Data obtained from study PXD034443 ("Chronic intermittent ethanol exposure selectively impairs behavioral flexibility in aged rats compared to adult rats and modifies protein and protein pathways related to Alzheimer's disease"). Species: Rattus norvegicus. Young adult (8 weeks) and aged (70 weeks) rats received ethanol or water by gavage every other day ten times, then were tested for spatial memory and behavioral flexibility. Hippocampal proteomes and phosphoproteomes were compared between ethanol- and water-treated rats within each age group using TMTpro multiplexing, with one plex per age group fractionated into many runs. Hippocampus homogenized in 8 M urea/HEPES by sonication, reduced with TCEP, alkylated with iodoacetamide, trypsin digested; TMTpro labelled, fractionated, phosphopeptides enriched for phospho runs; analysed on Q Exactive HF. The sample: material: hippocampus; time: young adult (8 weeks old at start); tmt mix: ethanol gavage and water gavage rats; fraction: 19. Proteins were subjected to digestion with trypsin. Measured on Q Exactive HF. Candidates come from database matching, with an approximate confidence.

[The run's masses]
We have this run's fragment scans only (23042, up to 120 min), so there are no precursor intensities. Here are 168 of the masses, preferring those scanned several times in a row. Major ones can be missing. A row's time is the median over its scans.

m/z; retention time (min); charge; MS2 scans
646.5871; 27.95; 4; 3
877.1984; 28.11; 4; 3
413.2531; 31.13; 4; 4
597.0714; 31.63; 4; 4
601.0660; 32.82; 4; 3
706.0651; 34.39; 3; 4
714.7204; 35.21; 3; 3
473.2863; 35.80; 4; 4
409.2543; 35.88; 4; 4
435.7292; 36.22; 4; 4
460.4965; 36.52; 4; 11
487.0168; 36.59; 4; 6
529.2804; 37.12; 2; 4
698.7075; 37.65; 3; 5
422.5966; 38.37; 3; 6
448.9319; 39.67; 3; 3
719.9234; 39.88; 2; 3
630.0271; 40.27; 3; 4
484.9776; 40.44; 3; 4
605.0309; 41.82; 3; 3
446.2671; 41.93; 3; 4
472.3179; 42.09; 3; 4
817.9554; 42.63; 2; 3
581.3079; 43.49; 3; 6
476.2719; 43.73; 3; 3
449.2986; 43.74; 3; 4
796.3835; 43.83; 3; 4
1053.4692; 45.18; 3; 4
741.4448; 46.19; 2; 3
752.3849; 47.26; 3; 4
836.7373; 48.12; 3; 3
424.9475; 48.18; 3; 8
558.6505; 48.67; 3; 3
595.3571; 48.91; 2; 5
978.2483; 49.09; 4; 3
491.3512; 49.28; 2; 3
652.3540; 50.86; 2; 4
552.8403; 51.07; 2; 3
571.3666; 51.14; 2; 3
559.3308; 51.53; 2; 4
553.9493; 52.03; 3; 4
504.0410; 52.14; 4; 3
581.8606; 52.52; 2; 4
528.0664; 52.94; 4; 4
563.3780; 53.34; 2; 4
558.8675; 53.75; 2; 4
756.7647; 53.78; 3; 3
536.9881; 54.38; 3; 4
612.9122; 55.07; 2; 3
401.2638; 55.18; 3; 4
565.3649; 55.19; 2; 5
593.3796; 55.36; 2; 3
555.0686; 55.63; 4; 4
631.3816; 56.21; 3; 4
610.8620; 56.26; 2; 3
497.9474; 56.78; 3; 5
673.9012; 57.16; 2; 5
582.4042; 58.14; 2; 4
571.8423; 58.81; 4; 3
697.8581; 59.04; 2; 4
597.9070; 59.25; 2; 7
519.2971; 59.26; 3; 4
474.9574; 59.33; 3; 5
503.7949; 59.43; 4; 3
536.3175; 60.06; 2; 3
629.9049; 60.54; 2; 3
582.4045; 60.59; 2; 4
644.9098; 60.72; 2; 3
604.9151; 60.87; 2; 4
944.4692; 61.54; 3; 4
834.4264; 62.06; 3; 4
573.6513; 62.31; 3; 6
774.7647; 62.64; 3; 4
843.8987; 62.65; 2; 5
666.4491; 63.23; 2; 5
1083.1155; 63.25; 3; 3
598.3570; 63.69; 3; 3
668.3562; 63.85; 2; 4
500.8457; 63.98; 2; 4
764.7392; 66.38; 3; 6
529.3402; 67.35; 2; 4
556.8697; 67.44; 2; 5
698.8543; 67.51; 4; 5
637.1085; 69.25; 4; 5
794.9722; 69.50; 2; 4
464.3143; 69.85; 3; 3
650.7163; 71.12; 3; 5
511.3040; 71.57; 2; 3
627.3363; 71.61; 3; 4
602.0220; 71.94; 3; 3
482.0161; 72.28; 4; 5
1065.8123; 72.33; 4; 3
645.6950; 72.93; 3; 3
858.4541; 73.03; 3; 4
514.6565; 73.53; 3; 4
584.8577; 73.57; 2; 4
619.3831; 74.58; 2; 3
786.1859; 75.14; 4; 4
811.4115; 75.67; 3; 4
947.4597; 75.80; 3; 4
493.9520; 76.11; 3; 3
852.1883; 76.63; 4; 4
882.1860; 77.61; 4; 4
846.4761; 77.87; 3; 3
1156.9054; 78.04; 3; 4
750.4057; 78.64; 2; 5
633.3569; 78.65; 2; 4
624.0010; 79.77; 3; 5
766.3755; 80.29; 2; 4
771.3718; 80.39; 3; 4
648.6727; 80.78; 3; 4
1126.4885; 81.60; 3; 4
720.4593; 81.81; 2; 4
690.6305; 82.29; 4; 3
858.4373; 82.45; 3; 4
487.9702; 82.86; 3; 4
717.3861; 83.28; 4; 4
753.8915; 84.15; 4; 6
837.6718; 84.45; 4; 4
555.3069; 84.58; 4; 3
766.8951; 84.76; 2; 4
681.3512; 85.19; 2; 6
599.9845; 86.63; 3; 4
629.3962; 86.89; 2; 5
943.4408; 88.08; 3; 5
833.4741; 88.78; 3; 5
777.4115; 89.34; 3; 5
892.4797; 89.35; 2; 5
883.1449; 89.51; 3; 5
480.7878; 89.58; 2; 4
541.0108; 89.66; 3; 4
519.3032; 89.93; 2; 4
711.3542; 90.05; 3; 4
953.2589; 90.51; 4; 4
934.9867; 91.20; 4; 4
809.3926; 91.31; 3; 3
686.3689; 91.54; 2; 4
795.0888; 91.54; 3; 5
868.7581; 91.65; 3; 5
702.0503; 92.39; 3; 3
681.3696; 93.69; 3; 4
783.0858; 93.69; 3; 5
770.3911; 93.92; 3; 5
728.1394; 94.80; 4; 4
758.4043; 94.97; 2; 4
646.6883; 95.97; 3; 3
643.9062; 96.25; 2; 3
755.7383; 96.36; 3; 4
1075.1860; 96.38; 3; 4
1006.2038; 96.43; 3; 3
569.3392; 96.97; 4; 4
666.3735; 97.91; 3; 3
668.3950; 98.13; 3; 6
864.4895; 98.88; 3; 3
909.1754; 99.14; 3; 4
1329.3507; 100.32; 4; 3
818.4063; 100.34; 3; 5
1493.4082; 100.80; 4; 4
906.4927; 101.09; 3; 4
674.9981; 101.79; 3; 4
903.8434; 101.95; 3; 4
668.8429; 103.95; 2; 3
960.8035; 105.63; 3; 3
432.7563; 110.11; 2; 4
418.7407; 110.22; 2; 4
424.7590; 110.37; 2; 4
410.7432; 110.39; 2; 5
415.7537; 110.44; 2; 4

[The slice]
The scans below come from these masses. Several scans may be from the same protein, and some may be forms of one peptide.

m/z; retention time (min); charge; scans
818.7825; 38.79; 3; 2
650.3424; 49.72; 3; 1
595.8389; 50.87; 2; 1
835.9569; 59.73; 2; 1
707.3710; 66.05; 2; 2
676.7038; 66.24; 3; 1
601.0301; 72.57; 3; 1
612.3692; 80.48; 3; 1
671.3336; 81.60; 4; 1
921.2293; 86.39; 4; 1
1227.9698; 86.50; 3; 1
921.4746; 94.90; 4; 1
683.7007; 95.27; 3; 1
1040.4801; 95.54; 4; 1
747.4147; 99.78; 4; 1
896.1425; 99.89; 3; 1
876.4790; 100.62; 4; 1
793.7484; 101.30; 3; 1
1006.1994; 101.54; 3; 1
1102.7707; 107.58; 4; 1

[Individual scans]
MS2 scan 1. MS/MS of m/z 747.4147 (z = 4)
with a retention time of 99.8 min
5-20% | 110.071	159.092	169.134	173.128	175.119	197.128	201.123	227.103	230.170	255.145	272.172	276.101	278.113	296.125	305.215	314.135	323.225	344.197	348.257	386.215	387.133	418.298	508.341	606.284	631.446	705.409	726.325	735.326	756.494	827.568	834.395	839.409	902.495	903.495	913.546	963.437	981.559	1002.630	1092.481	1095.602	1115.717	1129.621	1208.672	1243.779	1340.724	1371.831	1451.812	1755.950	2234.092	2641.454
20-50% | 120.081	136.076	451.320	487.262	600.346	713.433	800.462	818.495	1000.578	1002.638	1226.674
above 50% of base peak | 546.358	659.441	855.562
Putative peptide: (tmtpro)-LQLPVFLQQM(ox)QNPESLSILTNPR - 99%
Source protein: Ubiquilin-4 (Ubqln4, D4A3P1)
Ion assignments:
175.12 y1
272.17 y2
386.22 y3
487.26 y4
600.35 y5
713.43 y6
800.46 y7
913.55 y8
1000.58 y9
1129.62 y10
1226.67 y11
1340.72 y12
418.30 b1
546.36 b2
659.44 b3
756.49 b4
855.56 b5
1002.63 b6
1115.72 b7
1243.78 b8
1371.83 b9
255.15 y2-17
1208.67 y11-18
631.45 a3
827.57 a5
169.13 internal PV-28
173.13 internal SL-28
197.13 internal PV
201.12 internal SL
227.10 internal PE
276.10 internal QM(ox)
296.13 internal PES-18
314.14 internal PES
344.20 internal PVF
120.08 Imm-F
305.22 intact tag

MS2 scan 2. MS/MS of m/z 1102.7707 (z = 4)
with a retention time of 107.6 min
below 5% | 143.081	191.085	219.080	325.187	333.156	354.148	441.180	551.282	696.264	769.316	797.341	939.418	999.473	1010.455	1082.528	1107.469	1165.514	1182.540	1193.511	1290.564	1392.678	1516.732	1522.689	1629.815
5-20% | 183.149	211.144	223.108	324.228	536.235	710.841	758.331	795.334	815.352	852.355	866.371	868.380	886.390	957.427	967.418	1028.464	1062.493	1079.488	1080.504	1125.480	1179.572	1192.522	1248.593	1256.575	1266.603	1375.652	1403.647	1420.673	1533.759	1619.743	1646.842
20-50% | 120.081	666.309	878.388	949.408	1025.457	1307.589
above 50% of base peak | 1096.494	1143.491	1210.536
Putative peptide: no confident match

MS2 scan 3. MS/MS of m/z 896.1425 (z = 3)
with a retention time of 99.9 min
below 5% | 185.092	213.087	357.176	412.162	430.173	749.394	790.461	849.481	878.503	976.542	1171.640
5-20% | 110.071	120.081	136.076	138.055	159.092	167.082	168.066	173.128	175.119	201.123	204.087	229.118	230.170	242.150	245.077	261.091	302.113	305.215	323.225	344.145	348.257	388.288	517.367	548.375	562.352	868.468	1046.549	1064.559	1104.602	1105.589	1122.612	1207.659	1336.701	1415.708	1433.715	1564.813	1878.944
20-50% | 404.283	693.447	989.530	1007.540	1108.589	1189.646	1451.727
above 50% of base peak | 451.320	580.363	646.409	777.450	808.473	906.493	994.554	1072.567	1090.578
Putative peptide: (tmtpro)-VLEMETTVEDLQWDIEK(tmtpro) - 99%
Source protein: E3 ubiquitin-protein ligase BRE1B (Rnf40, Q8CJB9)
Ion assignments:
451.32 y1
580.36 y2
693.45 y3
808.47 y4
994.55 y5
1122.61 y6
404.28 b1
517.37 b2
646.41 b3
777.45 b4
906.49 b5
1007.54 b6
1108.59 b7
1207.66 b8
1336.70 b9
1451.73 b10
1564.81 b11
1878.94 b13
562.35 y2-18
790.46 y4-18
976.54 y5-18
1104.60 y6-18
1105.59 y6-17
989.53 b6-18
1090.58 b7-18
1189.65 b8-18
1433.72 b10-18
878.50 a5
173.13 internal TV-28
201.12 internal TV
229.12 internal VE
242.15 internal LQ
245.08 internal ED
261.09 internal EM
302.11 internal WD
344.15 internal VED
357.18 internal DLQ
430.17 internal QWD
159.09 Imm-W
305.22 intact tag

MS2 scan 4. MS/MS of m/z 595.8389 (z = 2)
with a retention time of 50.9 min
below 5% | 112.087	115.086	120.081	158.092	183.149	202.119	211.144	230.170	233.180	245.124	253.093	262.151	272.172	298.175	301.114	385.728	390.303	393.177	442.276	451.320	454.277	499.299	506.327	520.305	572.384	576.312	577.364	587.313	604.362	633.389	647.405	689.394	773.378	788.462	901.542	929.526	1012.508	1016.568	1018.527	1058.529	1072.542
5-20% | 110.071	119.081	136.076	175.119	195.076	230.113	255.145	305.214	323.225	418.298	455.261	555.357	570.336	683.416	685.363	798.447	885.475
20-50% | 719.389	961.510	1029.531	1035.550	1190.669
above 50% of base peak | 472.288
Putative peptide: (tmtpro)-LGEDPLSR - 98%
Source protein: Eukaryotic translation initiation factor 3 subunit A (Eif3a, Q1JU68)
Ion assignments:
175.12 y1
262.15 y2
472.29 y4
587.31 y5
773.38 y7
418.30 b1
604.36 b3
719.39 b4
929.53 b6
158.09 y1-17
245.12 y2-17
454.28 y4-18
455.26 y4-17
390.30 a1
1190.67 p
298.18 internal PLS
112.09 Imm-R-17
305.21 intact tag

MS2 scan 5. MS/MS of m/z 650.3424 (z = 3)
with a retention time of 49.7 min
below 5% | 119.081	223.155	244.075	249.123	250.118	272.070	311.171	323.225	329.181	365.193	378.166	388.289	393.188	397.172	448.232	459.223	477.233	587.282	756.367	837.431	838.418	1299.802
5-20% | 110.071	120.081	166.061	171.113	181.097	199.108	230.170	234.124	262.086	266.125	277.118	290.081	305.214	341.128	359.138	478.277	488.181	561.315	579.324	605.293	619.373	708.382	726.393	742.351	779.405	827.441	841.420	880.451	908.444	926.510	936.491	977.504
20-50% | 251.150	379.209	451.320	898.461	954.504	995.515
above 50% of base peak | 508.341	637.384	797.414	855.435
Putative peptide: LHQVTFEVPTC(cam)EGK(tmtpro) - 99%
Source protein: Synaptoporin, isoform CRA_c (Synpr, A6K082)
Ion assignments:
451.32 y1
508.34 y2
637.38 y3
797.41 y4
898.46 y5
995.52 y6
251.15 b2
379.21 b3
478.28 b4
579.32 b5
726.39 b6
855.44 b7
954.50 b8
619.37 y3-18
779.41 y4-18
880.45 y5-18
977.50 y6-18
841.42 y12-17^2+
561.32 b5-18
708.38 b6-18
837.43 b7-18
936.49 b8-18
223.16 a2
827.44 a7
926.51 a8
171.11 internal PT-28
181.10 internal PT-18
199.11 internal PT
244.08 internal TC(cam)-18
249.12 internal TF
262.09 internal TC(cam)
266.13 internal HQ
272.07 internal C(cam)E-18
277.12 internal FE
290.08 internal C(cam)E
311.17 internal QVT-18
329.18 internal QVT
341.13 internal PTC(cam)-18
359.14 internal PTC(cam)
365.19 internal HQV
378.17 internal TFE
477.23 internal VTFE
488.18 internal PTC(cam)E
110.07 Imm-H
120.08 Imm-F
305.21 intact tag

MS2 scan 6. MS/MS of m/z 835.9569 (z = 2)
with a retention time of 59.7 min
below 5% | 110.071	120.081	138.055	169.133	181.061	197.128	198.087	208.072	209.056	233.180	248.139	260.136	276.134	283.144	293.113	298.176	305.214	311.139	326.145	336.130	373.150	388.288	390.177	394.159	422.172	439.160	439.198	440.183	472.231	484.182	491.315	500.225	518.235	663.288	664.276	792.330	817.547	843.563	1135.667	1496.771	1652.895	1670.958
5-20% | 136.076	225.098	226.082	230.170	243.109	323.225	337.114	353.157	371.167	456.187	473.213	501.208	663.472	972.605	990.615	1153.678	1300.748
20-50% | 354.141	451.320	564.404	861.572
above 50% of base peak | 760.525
Putative peptide: QNQFYETPVIK(tmtpro) - 99%
Source protein: Heterogeneous nuclear ribonucleoprotein U-like 1 (Hnrnpul1, D4A962)
Ion assignments:
451.32 y1
564.40 y2
663.47 y3
760.53 y4
861.57 y5
990.62 y6
1153.68 y7
1300.75 y8
243.11 b2
371.17 b3
518.24 b4
843.56 y5-18
972.61 y6-18
1135.67 y7-18
225.10 b2-18
226.08 b2-17
353.16 b3-18
354.14 b3-17
500.23 b4-18
501.21 b4-17
663.29 b5-18
664.28 b5-17
792.33 b6-18
169.13 internal PV-28
197.13 internal PV
248.14 internal QF-28
276.13 internal QF
283.14 internal FY-28
293.11 internal YE
298.18 internal TPV
311.14 internal FY
390.18 internal NQF
394.16 internal YET
422.17 internal FYE-18
439.20 internal QFY
440.18 internal FYE
120.08 Imm-F
136.08 Imm-Y
305.21 intact tag

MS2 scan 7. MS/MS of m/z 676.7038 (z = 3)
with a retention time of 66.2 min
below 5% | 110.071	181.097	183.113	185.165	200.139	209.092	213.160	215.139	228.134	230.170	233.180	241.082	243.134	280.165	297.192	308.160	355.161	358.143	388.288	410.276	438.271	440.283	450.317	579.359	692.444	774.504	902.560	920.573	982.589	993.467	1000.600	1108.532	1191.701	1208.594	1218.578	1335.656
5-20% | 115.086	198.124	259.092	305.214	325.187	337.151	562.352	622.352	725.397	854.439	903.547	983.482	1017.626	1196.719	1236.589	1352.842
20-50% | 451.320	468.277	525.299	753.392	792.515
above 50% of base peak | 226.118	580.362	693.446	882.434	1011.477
Putative peptide: (tmtpro)-YGPMEEPQVIEK(tmtpro) - 99%
Source protein: Phospholipid hydroperoxide glutathione peroxidase (Gpx4, P36970)
Ion assignments:
451.32 y1
580.36 y2
693.45 y3
792.52 y4
920.57 y5
1017.63 y6
468.28 b1
525.30 b2
622.35 b3
753.39 b4
882.43 b5
1011.48 b6
1108.53 b7
1236.59 b8
1335.66 b9
562.35 y2-18
774.50 y4-18
902.56 y5-18
903.55 y5-17
1000.60 y6-17
993.47 b6-18
1218.58 b8-18
440.28 a1
725.40 a4
854.44 a5
983.48 a6
1208.59 a8
185.17 internal VI-28
198.12 internal PQ-28
200.14 internal QV-28
213.16 internal VI
215.14 internal IE-28
226.12 internal PQ
228.13 internal QV
241.08 internal EE-18
243.13 internal IE
259.09 internal EE
325.19 internal PQV
337.15 internal EPQ-18
355.16 internal EPQ
358.14 internal PME
438.27 internal PQVI
305.21 intact tag

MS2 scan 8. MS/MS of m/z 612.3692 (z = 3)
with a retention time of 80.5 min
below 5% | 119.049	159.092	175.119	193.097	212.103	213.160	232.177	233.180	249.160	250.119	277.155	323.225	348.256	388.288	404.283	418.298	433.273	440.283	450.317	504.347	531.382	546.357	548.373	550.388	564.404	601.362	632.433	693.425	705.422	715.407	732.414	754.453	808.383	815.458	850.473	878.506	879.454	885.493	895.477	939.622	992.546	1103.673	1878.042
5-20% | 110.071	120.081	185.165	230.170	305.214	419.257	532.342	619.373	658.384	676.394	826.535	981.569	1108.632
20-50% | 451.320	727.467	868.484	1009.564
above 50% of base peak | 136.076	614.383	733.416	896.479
Putative peptide: (tmtpro)-NLSGGYLVLYK(tmtpro) - 99%
Source protein: Dual E2 ubiquitin-conjugating enzyme/E3 ubiquitin-protein ligase BIRC6 (Birc6, A0A0G2JZ53)
Ion assignments:
451.32 y1
614.38 y2
727.47 y3
826.54 y4
939.62 y5
419.26 b1
532.34 b2
619.37 b3
676.39 b4
733.42 b5
896.48 b6
1009.56 b7
1108.63 b8
601.36 b3-18
658.38 b4-18
715.41 b5-18
879.45 b6-17
504.35 a2
705.42 a5
868.48 a6
981.57 a7
185.17 internal LV-28
213.16 internal LV
249.16 internal YL-28
277.16 internal YL
136.08 Imm-Y
305.21 intact tag

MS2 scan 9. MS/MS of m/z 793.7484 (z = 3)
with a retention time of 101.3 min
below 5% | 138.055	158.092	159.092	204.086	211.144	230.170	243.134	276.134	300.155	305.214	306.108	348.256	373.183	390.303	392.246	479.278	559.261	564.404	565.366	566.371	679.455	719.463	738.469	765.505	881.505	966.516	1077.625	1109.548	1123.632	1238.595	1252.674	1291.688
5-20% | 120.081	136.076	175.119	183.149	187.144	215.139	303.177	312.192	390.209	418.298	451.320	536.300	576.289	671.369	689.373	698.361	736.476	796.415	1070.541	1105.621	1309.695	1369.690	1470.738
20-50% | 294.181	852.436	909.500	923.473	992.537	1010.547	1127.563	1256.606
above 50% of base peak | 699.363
Putative peptide: (tmtpro)-SSGYPLTIEGFAYLWSGAR - 99%
Source protein: Heterogeneous nuclear ribonucleoprotein U-like 1 (Hnrnpul1, D4A962)
Ion assignments:
175.12 y1
303.18 y3
390.21 y4
576.29 y5
689.37 y6
852.44 y7
923.47 y8
1070.54 y9
1127.56 y10
1256.61 y11
1369.69 y12
1470.74 y13
392.25 b1
479.28 b2
536.30 b3
699.36 b4
796.42 b5
909.50 b6
1010.55 b7
1123.63 b8
1252.67 b9
1309.70 b10
158.09 y1-17
373.18 y4-17
559.26 y5-17
671.37 y6-18
1109.55 y10-18
1238.60 y11-18
992.54 b7-18
1105.62 b8-18
1291.69 b10-18
881.51 a6
183.15 internal PL-28
187.14 internal LT-28
211.14 internal PL
215.14 internal LT
243.13 internal IE
276.13 internal GFA
294.18 internal PLT-18
300.16 internal IEG
312.19 internal PLT
120.08 Imm-F
136.08 Imm-Y
159.09 Imm-W
305.21 intact tag

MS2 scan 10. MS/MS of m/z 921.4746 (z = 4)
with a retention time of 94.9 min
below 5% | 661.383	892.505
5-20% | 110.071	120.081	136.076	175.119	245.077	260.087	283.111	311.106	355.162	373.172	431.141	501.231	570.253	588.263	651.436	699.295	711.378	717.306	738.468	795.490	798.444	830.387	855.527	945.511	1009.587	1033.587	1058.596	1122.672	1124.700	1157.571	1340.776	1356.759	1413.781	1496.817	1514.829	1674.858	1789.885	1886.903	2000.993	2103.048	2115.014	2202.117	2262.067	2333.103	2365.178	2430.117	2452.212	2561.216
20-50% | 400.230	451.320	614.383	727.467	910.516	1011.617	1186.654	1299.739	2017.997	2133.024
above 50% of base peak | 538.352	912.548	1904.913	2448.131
Putative peptide: (tmtpro)-GGELHFLQIGGTC(cam)DDIDEADILVDGSLSK(tmtpro) - 99%
Source protein: Dual E2 ubiquitin-conjugating enzyme/E3 ubiquitin-protein ligase BIRC6 (Birc6, A0A0G2JZ53)
Ion assignments:
451.32 y1
538.35 y2
651.44 y3
738.47 y4
795.49 y5
910.52 y6
1009.59 y7
1122.67 y8
661.38 b4
798.44 b5
945.51 b6
1058.60 b7
1186.65 b8
1299.74 b9
1356.76 b10
1413.78 b11
1514.83 b12
1674.86 b13
1789.89 b14
1904.91 b15
2018.00 b16
2133.02 b17
2262.07 b18
2333.10 b19
2448.13 b20
2561.22 b21
892.51 y6-18
1496.82 b12-18
1886.90 b15-18
2115.01 b17-18
2430.12 b20-18
245.08 internal DE
260.09 internal DGS
373.17 internal DGSL
431.14 internal DEAD
110.07 Imm-H
120.08 Imm-F

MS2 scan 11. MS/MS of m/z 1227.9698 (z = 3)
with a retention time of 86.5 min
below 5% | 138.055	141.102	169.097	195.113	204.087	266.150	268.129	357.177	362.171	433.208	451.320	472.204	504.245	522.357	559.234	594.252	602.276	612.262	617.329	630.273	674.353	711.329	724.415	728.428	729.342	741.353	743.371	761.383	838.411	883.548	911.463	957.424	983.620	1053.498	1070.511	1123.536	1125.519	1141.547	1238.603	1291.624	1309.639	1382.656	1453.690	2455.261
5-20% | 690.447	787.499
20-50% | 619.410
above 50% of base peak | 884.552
Putative peptide: DVFAALGSPAPATGASGQASELAPSTADSAVPPAPAK(tmtpro) - 90%
Source protein: Neural cell adhesion molecule 1 (Ncam1, A0A8I6ACD2)
Ion assignments:
451.32 y1
522.36 y2
619.41 y3
690.45 y4
787.50 y5
884.55 y6
983.62 y7
362.17 b3
433.21 b4
504.25 b5
617.33 b6
674.35 b7
761.38 b8
743.37 b8-18
911.46 b10-18
141.10 internal PA-28
169.10 internal PA
195.11 internal PP
266.15 internal PAP
357.18 internal APST
472.20 internal PSTAD
559.23 internal PSTADS

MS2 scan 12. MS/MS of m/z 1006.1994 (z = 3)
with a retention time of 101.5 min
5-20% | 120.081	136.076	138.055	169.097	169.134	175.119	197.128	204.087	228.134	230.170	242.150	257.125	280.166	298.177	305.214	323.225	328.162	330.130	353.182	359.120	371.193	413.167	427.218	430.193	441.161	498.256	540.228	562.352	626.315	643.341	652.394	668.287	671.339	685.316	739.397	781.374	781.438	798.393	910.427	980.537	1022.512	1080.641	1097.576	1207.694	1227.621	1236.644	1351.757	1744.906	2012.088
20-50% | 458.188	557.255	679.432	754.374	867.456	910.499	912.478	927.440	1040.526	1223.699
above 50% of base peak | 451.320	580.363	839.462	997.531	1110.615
Putative peptide: QDDVVQLELPVTEAQQLLSAC(cam)VEK(tmtpro) - 99%
Source protein: Dual E2 ubiquitin-conjugating enzyme/E3 ubiquitin-protein ligase BIRC6 (Birc6, A0A0G2JZ53)
Ion assignments:
451.32 y1
580.36 y2
679.43 y3
839.46 y4
910.50 y5
997.53 y6
1110.62 y7
1223.70 y8
1351.76 y9
359.12 b3
458.19 b4
557.26 b5
685.32 b6
798.39 b7
927.44 b8
1040.53 b9
1236.64 b11
562.35 y2-18
441.16 b4-17
540.23 b5-17
668.29 b6-17
781.37 b7-17
1022.51 b9-18
430.19 a4
169.13 internal PV-28
197.13 internal PV
228.13 internal VQ
242.15 internal QL
257.13 internal QQ
280.17 internal PVT-18
298.18 internal PVT
328.16 internal AQQ
330.13 internal DDV
353.18 internal QLE-18
371.19 internal QLE
427.22 internal PVTE
498.26 internal PVTEA
626.32 internal PVTEAQ
305.21 intact tag

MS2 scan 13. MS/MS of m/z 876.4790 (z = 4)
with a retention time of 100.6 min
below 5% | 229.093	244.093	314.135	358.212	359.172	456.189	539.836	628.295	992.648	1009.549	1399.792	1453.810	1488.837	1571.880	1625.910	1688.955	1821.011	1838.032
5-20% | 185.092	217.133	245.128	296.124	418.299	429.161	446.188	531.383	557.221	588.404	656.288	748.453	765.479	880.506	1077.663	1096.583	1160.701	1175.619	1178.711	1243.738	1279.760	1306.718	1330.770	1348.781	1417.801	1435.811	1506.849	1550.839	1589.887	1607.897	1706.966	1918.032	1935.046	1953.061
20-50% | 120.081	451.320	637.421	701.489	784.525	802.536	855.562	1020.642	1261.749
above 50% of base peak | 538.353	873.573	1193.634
Putative peptide: (tmtpro)-LLGLTAFGTTSSATVNNPFLPSEDQVSK(tmtpro) - 99%
Source protein: Dual E2 ubiquitin-conjugating enzyme/E3 ubiquitin-protein ligase BIRC6 (Birc6, A0A0G2JZ53)
Ion assignments:
451.32 y1
538.35 y2
637.42 y3
765.48 y4
880.51 y5
1009.55 y6
1096.58 y7
1193.63 y8
1306.72 y9
1550.84 y11
418.30 b1
531.38 b2
588.40 b3
701.49 b4
802.54 b5
873.57 b6
1020.64 b7
1077.66 b8
1178.71 b9
1279.76 b10
1453.81 b12
1625.91 b14
1953.06 b17
748.45 y4-17
1175.62 y8-18
784.53 b5-18
855.56 b6-18
1160.70 b9-18
1261.75 b10-18
1348.78 b11-18
1435.81 b12-18
1506.85 b13-18
1607.90 b14-18
1706.97 b15-18
1821.01 b16-18
1935.05 b17-18
992.65 a7
185.09 internal PS
217.13 internal PF-28
229.09 internal NN
244.09 internal DQ
245.13 internal PF
296.12 internal PSE-18
314.14 internal PSE
358.21 internal PFL
359.17 internal NPF
429.16 internal PSED
557.22 internal PSEDQ
656.29 internal PSEDQV
120.08 Imm-F

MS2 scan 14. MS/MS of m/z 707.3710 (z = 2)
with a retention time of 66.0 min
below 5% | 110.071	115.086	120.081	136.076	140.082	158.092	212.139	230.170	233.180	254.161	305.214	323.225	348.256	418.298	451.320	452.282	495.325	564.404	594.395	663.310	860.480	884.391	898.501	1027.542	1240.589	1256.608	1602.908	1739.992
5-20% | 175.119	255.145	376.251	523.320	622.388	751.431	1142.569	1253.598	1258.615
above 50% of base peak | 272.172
Putative peptide: (tmtpro)-AFVEFEDPR - 99%
Source protein: Serine/arginine-rich splicing factor 1 (Srsf1, A0A8I6GMR8)
Ion assignments:
175.12 y1
272.17 y2
663.31 y5
376.25 b1
523.32 b2
622.39 b3
751.43 b4
898.50 b5
1027.54 b6
1142.57 b7
158.09 y1-17
254.16 y2-18
255.15 y2-17
348.26 a1
495.33 a2
594.40 a3
120.08 Imm-F
305.21 intact tag

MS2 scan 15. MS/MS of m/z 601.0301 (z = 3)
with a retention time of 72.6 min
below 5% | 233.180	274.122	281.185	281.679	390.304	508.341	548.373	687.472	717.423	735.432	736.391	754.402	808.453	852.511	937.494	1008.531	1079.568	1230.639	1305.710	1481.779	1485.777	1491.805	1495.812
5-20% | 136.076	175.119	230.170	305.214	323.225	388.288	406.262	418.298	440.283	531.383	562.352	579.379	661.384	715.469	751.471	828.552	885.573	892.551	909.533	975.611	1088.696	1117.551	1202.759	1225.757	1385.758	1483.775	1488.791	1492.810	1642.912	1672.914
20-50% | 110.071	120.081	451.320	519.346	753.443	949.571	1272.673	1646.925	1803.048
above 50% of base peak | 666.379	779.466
Putative peptide: (tmtpro)-TIM(ox)LLGVSSQK(tmtpro) - 99%
Source protein: RAS guanyl-releasing protein 1 (Rasgrp1, Q9R1K8)
Ion assignments:
451.32 y1
579.38 y2
753.44 y4
852.51 y5
909.53 y6
406.26 b1
519.35 b2
666.38 b3
779.47 b4
892.55 b5
949.57 b6
562.35 y2-17
281.68 y2-17^2+
735.43 y4-18
715.47 b4-64
828.55 b5-64
885.57 b6-64
751.47 a4
305.21 intact tag

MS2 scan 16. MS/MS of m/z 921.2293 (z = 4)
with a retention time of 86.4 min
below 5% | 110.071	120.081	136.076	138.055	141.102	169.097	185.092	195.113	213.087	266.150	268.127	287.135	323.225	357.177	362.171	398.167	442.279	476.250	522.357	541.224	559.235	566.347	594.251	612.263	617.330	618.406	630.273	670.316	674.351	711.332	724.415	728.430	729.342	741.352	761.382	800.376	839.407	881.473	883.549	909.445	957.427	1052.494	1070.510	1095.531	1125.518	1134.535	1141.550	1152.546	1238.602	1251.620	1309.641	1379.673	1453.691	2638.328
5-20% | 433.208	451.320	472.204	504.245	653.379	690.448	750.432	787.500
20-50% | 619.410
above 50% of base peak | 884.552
Same neutral mass as scan 11, at another charge and at about the same time. Shared peaks include that scan's b7, b8, y1, y2, y3, y4, y5 and y6.
Putative peptide: DVFAALGSPAPATGASGQASELAPSTADSAVPPAPAK(tmtpro) - 90%
Source protein: Neural cell adhesion molecule 1 (Ncam1, A0A8I6ACD2)
Ion assignments:
451.32 y1
522.36 y2
619.41 y3
690.45 y4
787.50 y5
884.55 y6
362.17 b3
433.21 b4
504.25 b5
617.33 b6
674.35 b7
761.38 b8
476.25 a5
141.10 internal PA-28
169.10 internal PA
185.09 internal SP
195.11 internal PP
266.15 internal PAP
287.14 internal QAS
357.18 internal APST
472.20 internal PSTAD
559.24 internal PSTADS
120.08 Imm-F

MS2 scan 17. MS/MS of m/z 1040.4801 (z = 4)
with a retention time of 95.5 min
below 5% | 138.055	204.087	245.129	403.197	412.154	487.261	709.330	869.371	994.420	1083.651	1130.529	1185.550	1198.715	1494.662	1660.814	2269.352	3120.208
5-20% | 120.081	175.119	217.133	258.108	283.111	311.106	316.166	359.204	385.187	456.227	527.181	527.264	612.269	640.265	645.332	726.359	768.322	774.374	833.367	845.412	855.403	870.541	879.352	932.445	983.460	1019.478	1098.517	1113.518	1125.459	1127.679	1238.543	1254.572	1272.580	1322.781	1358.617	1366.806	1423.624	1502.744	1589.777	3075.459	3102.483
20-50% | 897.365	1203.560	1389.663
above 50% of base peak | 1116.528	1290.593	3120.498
Putative peptide: M(ox)YTDIQEPMLNAAQEQFGGNPFASLVSSPSSAEGTQPSR - 99%
Source protein: Ubiquilin-1 (Ubqln1, Q9JJP9)
Ion assignments:
175.12 y1
359.20 y3
487.26 y4
645.33 y6
774.37 y7
845.41 y8
932.45 y9
1019.48 y10
1116.53 y11
1203.56 y12
1290.59 y13
1389.66 y14
1502.74 y15
1589.78 y16
1660.81 y17
311.11 b2
412.15 b3
527.18 b4
640.27 b5
768.32 b6
897.37 b7
994.42 b8
1125.46 b9
1238.54 b10
1423.62 b12
1494.66 b13
1098.52 y11-18
1185.55 y12-18
1272.58 y13-18
833.37 b7-64
879.35 b7-18
283.11 a2
612.27 a5
869.37 a7
217.13 internal PF-28
245.13 internal PF
258.11 internal QE
316.17 internal PFA
403.20 internal PFAS
456.23 internal PMLN
527.26 internal PMLNA
120.08 Imm-F

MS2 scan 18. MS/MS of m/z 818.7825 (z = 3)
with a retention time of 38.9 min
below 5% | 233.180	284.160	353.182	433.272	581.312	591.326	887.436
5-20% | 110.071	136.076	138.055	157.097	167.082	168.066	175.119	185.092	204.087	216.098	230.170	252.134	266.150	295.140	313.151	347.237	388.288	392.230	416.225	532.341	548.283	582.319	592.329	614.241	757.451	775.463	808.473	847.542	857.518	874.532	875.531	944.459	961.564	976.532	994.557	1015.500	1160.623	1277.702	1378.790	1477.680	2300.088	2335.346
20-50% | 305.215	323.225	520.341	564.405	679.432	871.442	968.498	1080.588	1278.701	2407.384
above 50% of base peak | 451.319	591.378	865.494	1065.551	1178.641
Putative peptide: SK(tmtpro)APSVSTTNPSQGEDLK(tmtpro) - 99%
Source protein: Neural cell adhesion molecule 1 (Ncam1, A0A8I6ACD2)
Ion assignments:
451.32 y1
564.41 y2
679.43 y3
808.47 y4
865.49 y5
1080.59 y7
520.34 b2
591.38 b3
775.46 b5
874.53 b6
961.56 b7
1277.70 b10
976.53 y6-17
757.45 b5-18
266.15 internal PSV-18
284.16 internal PSV
295.14 internal TNP-18
313.15 internal TNP
614.24 internal PSQGED
305.22 intact tag

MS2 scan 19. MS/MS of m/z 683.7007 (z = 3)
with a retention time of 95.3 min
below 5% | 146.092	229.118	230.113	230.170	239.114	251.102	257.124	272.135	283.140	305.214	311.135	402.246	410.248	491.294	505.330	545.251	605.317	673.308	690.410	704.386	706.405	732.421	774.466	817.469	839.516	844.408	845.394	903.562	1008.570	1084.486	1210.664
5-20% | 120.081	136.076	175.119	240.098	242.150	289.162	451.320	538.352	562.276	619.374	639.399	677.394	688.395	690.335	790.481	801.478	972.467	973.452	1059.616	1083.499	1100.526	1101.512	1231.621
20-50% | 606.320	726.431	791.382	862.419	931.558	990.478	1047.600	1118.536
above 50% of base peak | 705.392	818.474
Putative peptide: (tmtpro)-WDVLIQQATQC(cam)LNR - 99%
Source protein: Heterogeneous nuclear ribonucleoprotein U-like 1 (Hnrnpul1, D4A962)
Ion assignments:
175.12 y1
289.16 y2
402.25 y3
562.28 y4
690.34 y5
791.38 y6
862.42 y7
990.48 y8
1118.54 y9
1231.62 y10
491.29 b1
606.32 b2
705.39 b3
818.47 b4
931.56 b5
1059.62 b6
272.14 y2-17
545.25 y4-17
673.31 y5-17
844.41 y7-18
845.39 y7-17
972.47 y8-18
973.45 y8-17
1100.53 y9-18
1101.51 y9-17
677.39 a3
790.48 a4
903.56 a5
230.11 internal TQ
242.15 internal IQ
257.12 internal QQ
305.21 intact tag
Apparently also in the isolation window: (tmtpro)-SINSILDYISTSK(tmtpro)/3 at m/z 683.73, with y1 451.32, b2 505.33, y2 538.35, b3 619.37, y3 639.40, b4 706.41, y4 726.43, y5 839.52, b7 1047.60, b8 1210.66

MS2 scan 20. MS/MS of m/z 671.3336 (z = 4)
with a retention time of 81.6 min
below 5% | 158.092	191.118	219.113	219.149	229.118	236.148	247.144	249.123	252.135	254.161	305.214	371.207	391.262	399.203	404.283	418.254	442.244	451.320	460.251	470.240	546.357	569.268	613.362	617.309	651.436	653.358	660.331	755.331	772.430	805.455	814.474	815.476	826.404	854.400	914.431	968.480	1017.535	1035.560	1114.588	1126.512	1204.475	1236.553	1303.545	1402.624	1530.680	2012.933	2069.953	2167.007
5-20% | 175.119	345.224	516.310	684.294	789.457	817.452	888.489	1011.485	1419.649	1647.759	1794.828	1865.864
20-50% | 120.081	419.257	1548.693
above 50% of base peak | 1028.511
Putative peptide: (tmtpro)-NPPGFAFVEFEDPRDAEDAVR - 99%
Source protein: a variant or close relative of Serine/arginine-rich splicing factor 1 (Srsf1, A0A8I6GMR8)
Ion assignments:
175.12 y1
345.22 y3
460.25 y4
660.33 y6
1028.51 y9
1419.65 y12
1548.69 y13
1647.76 y14
1794.83 y15
1865.86 y16
2012.93 y17
2069.95 y18
2167.01 y19
419.26 b1
516.31 b2
613.36 b3
817.45 b5
888.49 b6
1035.56 b7
158.09 y1-17
442.24 y4-18
914.43 y8-17
1011.49 y9-17
1126.51 y10-17
1402.62 y12-17
1530.68 y13-18
653.36 b4-17
391.26 a1
789.46 a5
191.12 internal FA-28
219.11 internal FA
219.15 internal FV-28
229.12 internal VE
247.14 internal FV
252.14 internal PPG
254.16 internal PR
399.20 internal PPGF
470.24 internal PPGFA
569.27 internal PRDAE
617.31 internal PPGFAF
684.29 internal PRDAED
120.08 Imm-F
305.21 intact tag

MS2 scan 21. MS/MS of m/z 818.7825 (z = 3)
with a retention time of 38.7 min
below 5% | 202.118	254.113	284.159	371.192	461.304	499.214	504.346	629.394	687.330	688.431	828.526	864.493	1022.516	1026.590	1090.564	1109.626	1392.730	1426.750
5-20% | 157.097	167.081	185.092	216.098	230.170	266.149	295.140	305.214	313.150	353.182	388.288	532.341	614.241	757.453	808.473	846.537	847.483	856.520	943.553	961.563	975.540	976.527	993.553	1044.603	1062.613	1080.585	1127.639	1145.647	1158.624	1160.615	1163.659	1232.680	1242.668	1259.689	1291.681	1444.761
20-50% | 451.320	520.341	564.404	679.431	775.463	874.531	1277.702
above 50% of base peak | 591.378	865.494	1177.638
The same precursor as scan 18 and at about the same time. The peaks in common include scan 18's b7, b10, y1, y2, y3, y4, y5 and y7.
Putative peptide: SK(tmtpro)APSVSTTNPSQGEDLK(tmtpro) - 99%
Source protein: Neural cell adhesion molecule 1 (Ncam1, A0A8I6ACD2)
Ion assignments:
451.32 y1
564.40 y2
679.43 y3
808.47 y4
865.49 y5
993.55 y6
1080.59 y7
1177.64 y8
1291.68 y9
1392.73 y10
520.34 b2
591.38 b3
688.43 b4
775.46 b5
874.53 b6
961.56 b7
1062.61 b8
1163.66 b9
1277.70 b10
847.48 y5-18
975.54 y6-18
976.53 y6-17
1160.62 y8-17
757.45 b5-18
856.52 b6-18
943.55 b7-18
1044.60 b8-18
1145.65 b9-18
1259.69 b10-18
1444.76 b12-17
846.54 a6
157.10 internal PS-28
167.08 internal PS-18
185.09 internal PS
216.10 internal TN
266.15 internal PSV-18
284.16 internal PSV
295.14 internal TNP-18
313.15 internal TNP
371.19 internal PSVS
499.21 internal PSQGE
504.35 internal K(tmtpro)A
614.24 internal PSQGED
305.21 intact tag

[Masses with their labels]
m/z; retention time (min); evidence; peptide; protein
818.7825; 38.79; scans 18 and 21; SK(tmtpro)APSVSTTNPSQGEDLK(tmtpro); Ncam1
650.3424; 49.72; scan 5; LHQVTFEVPTC(cam)EGK(tmtpro); Synpr
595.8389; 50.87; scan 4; (tmtpro)-LGEDPLSR; Eif3a
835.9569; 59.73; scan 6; QNQFYETPVIK(tmtpro); Hnrnpul1
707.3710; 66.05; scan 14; (tmtpro)-AFVEFEDPR; Srsf1
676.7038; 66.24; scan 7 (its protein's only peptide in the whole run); (tmtpro)-YGPMEEPQVIEK(tmtpro); Gpx4 (rests on one peptide)
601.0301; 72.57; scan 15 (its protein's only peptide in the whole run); (tmtpro)-TIM(ox)LLGVSSQK(tmtpro); Rasgrp1 (rests on one peptide)
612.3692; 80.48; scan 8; (tmtpro)-NLSGGYLVLYK(tmtpro); Birc6
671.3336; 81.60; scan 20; (tmtpro)-NPPGFAFVEFEDPRDAEDAVR; a variant or close relative of Srsf1
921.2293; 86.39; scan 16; DVFAALGSPAPATGASGQASELAPSTADSAVPPAPAK(tmtpro); Ncam1
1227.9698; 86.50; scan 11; DVFAALGSPAPATGASGQASELAPSTADSAVPPAPAK(tmtpro); Ncam1
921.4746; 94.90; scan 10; (tmtpro)-GGELHFLQIGGTC(cam)DDIDEADILVDGSLSK(tmtpro); Birc6
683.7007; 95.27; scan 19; (tmtpro)-WDVLIQQATQC(cam)LNR; Hnrnpul1
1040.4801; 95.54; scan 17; M(ox)YTDIQEPMLNAAQEQFGGNPFASLVSSPSSAEGTQPSR; Ubqln1
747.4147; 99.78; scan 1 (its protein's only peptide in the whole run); (tmtpro)-LQLPVFLQQM(ox)QNPESLSILTNPR; Ubqln4 (rests on one peptide)
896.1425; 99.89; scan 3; (tmtpro)-VLEMETTVEDLQWDIEK(tmtpro); Rnf40
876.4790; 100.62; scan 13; (tmtpro)-LLGLTAFGTTSSATVNNPFLPSEDQVSK(tmtpro); Birc6
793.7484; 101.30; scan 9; (tmtpro)-SSGYPLTIEGFAYLWSGAR; Hnrnpul1
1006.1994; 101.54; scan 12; QDDVVQLELPVTEAQQLLSAC(cam)VEK(tmtpro); Birc6
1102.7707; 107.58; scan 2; unlabelled; -

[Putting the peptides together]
- Scans 6, 9 and 19: 3 peptides of Heterogeneous nuclear ribonucleoprotein U-like 1 (Hnrnpul1, D4A962). These scans cover residues 107-117, 231-249 and 479-492 of its 860 residues.
- Scans 8, 10, 12 and 13: 4 peptides of Dual E2 ubiquitin-conjugating enzyme/E3 ubiquitin-protein ligase BIRC6 (Birc6, A0A0G2JZ53). These scans cover residues 217-240, 879-889, 1018-1046 and 3388-3415 of its 4949 residues.
- Scans 11, 16, 18 and 21: 2 peptides of Neural cell adhesion molecule 1 (Ncam1, A0A8I6ACD2). These scans cover residues 1009-1026 and 1042-1078 of its 1119 residues.
- Scans 14 and 20: 2 peptides of Serine/arginine-rich splicing factor 1 (Srsf1, A0A8I6GMR8) or of its close relatives.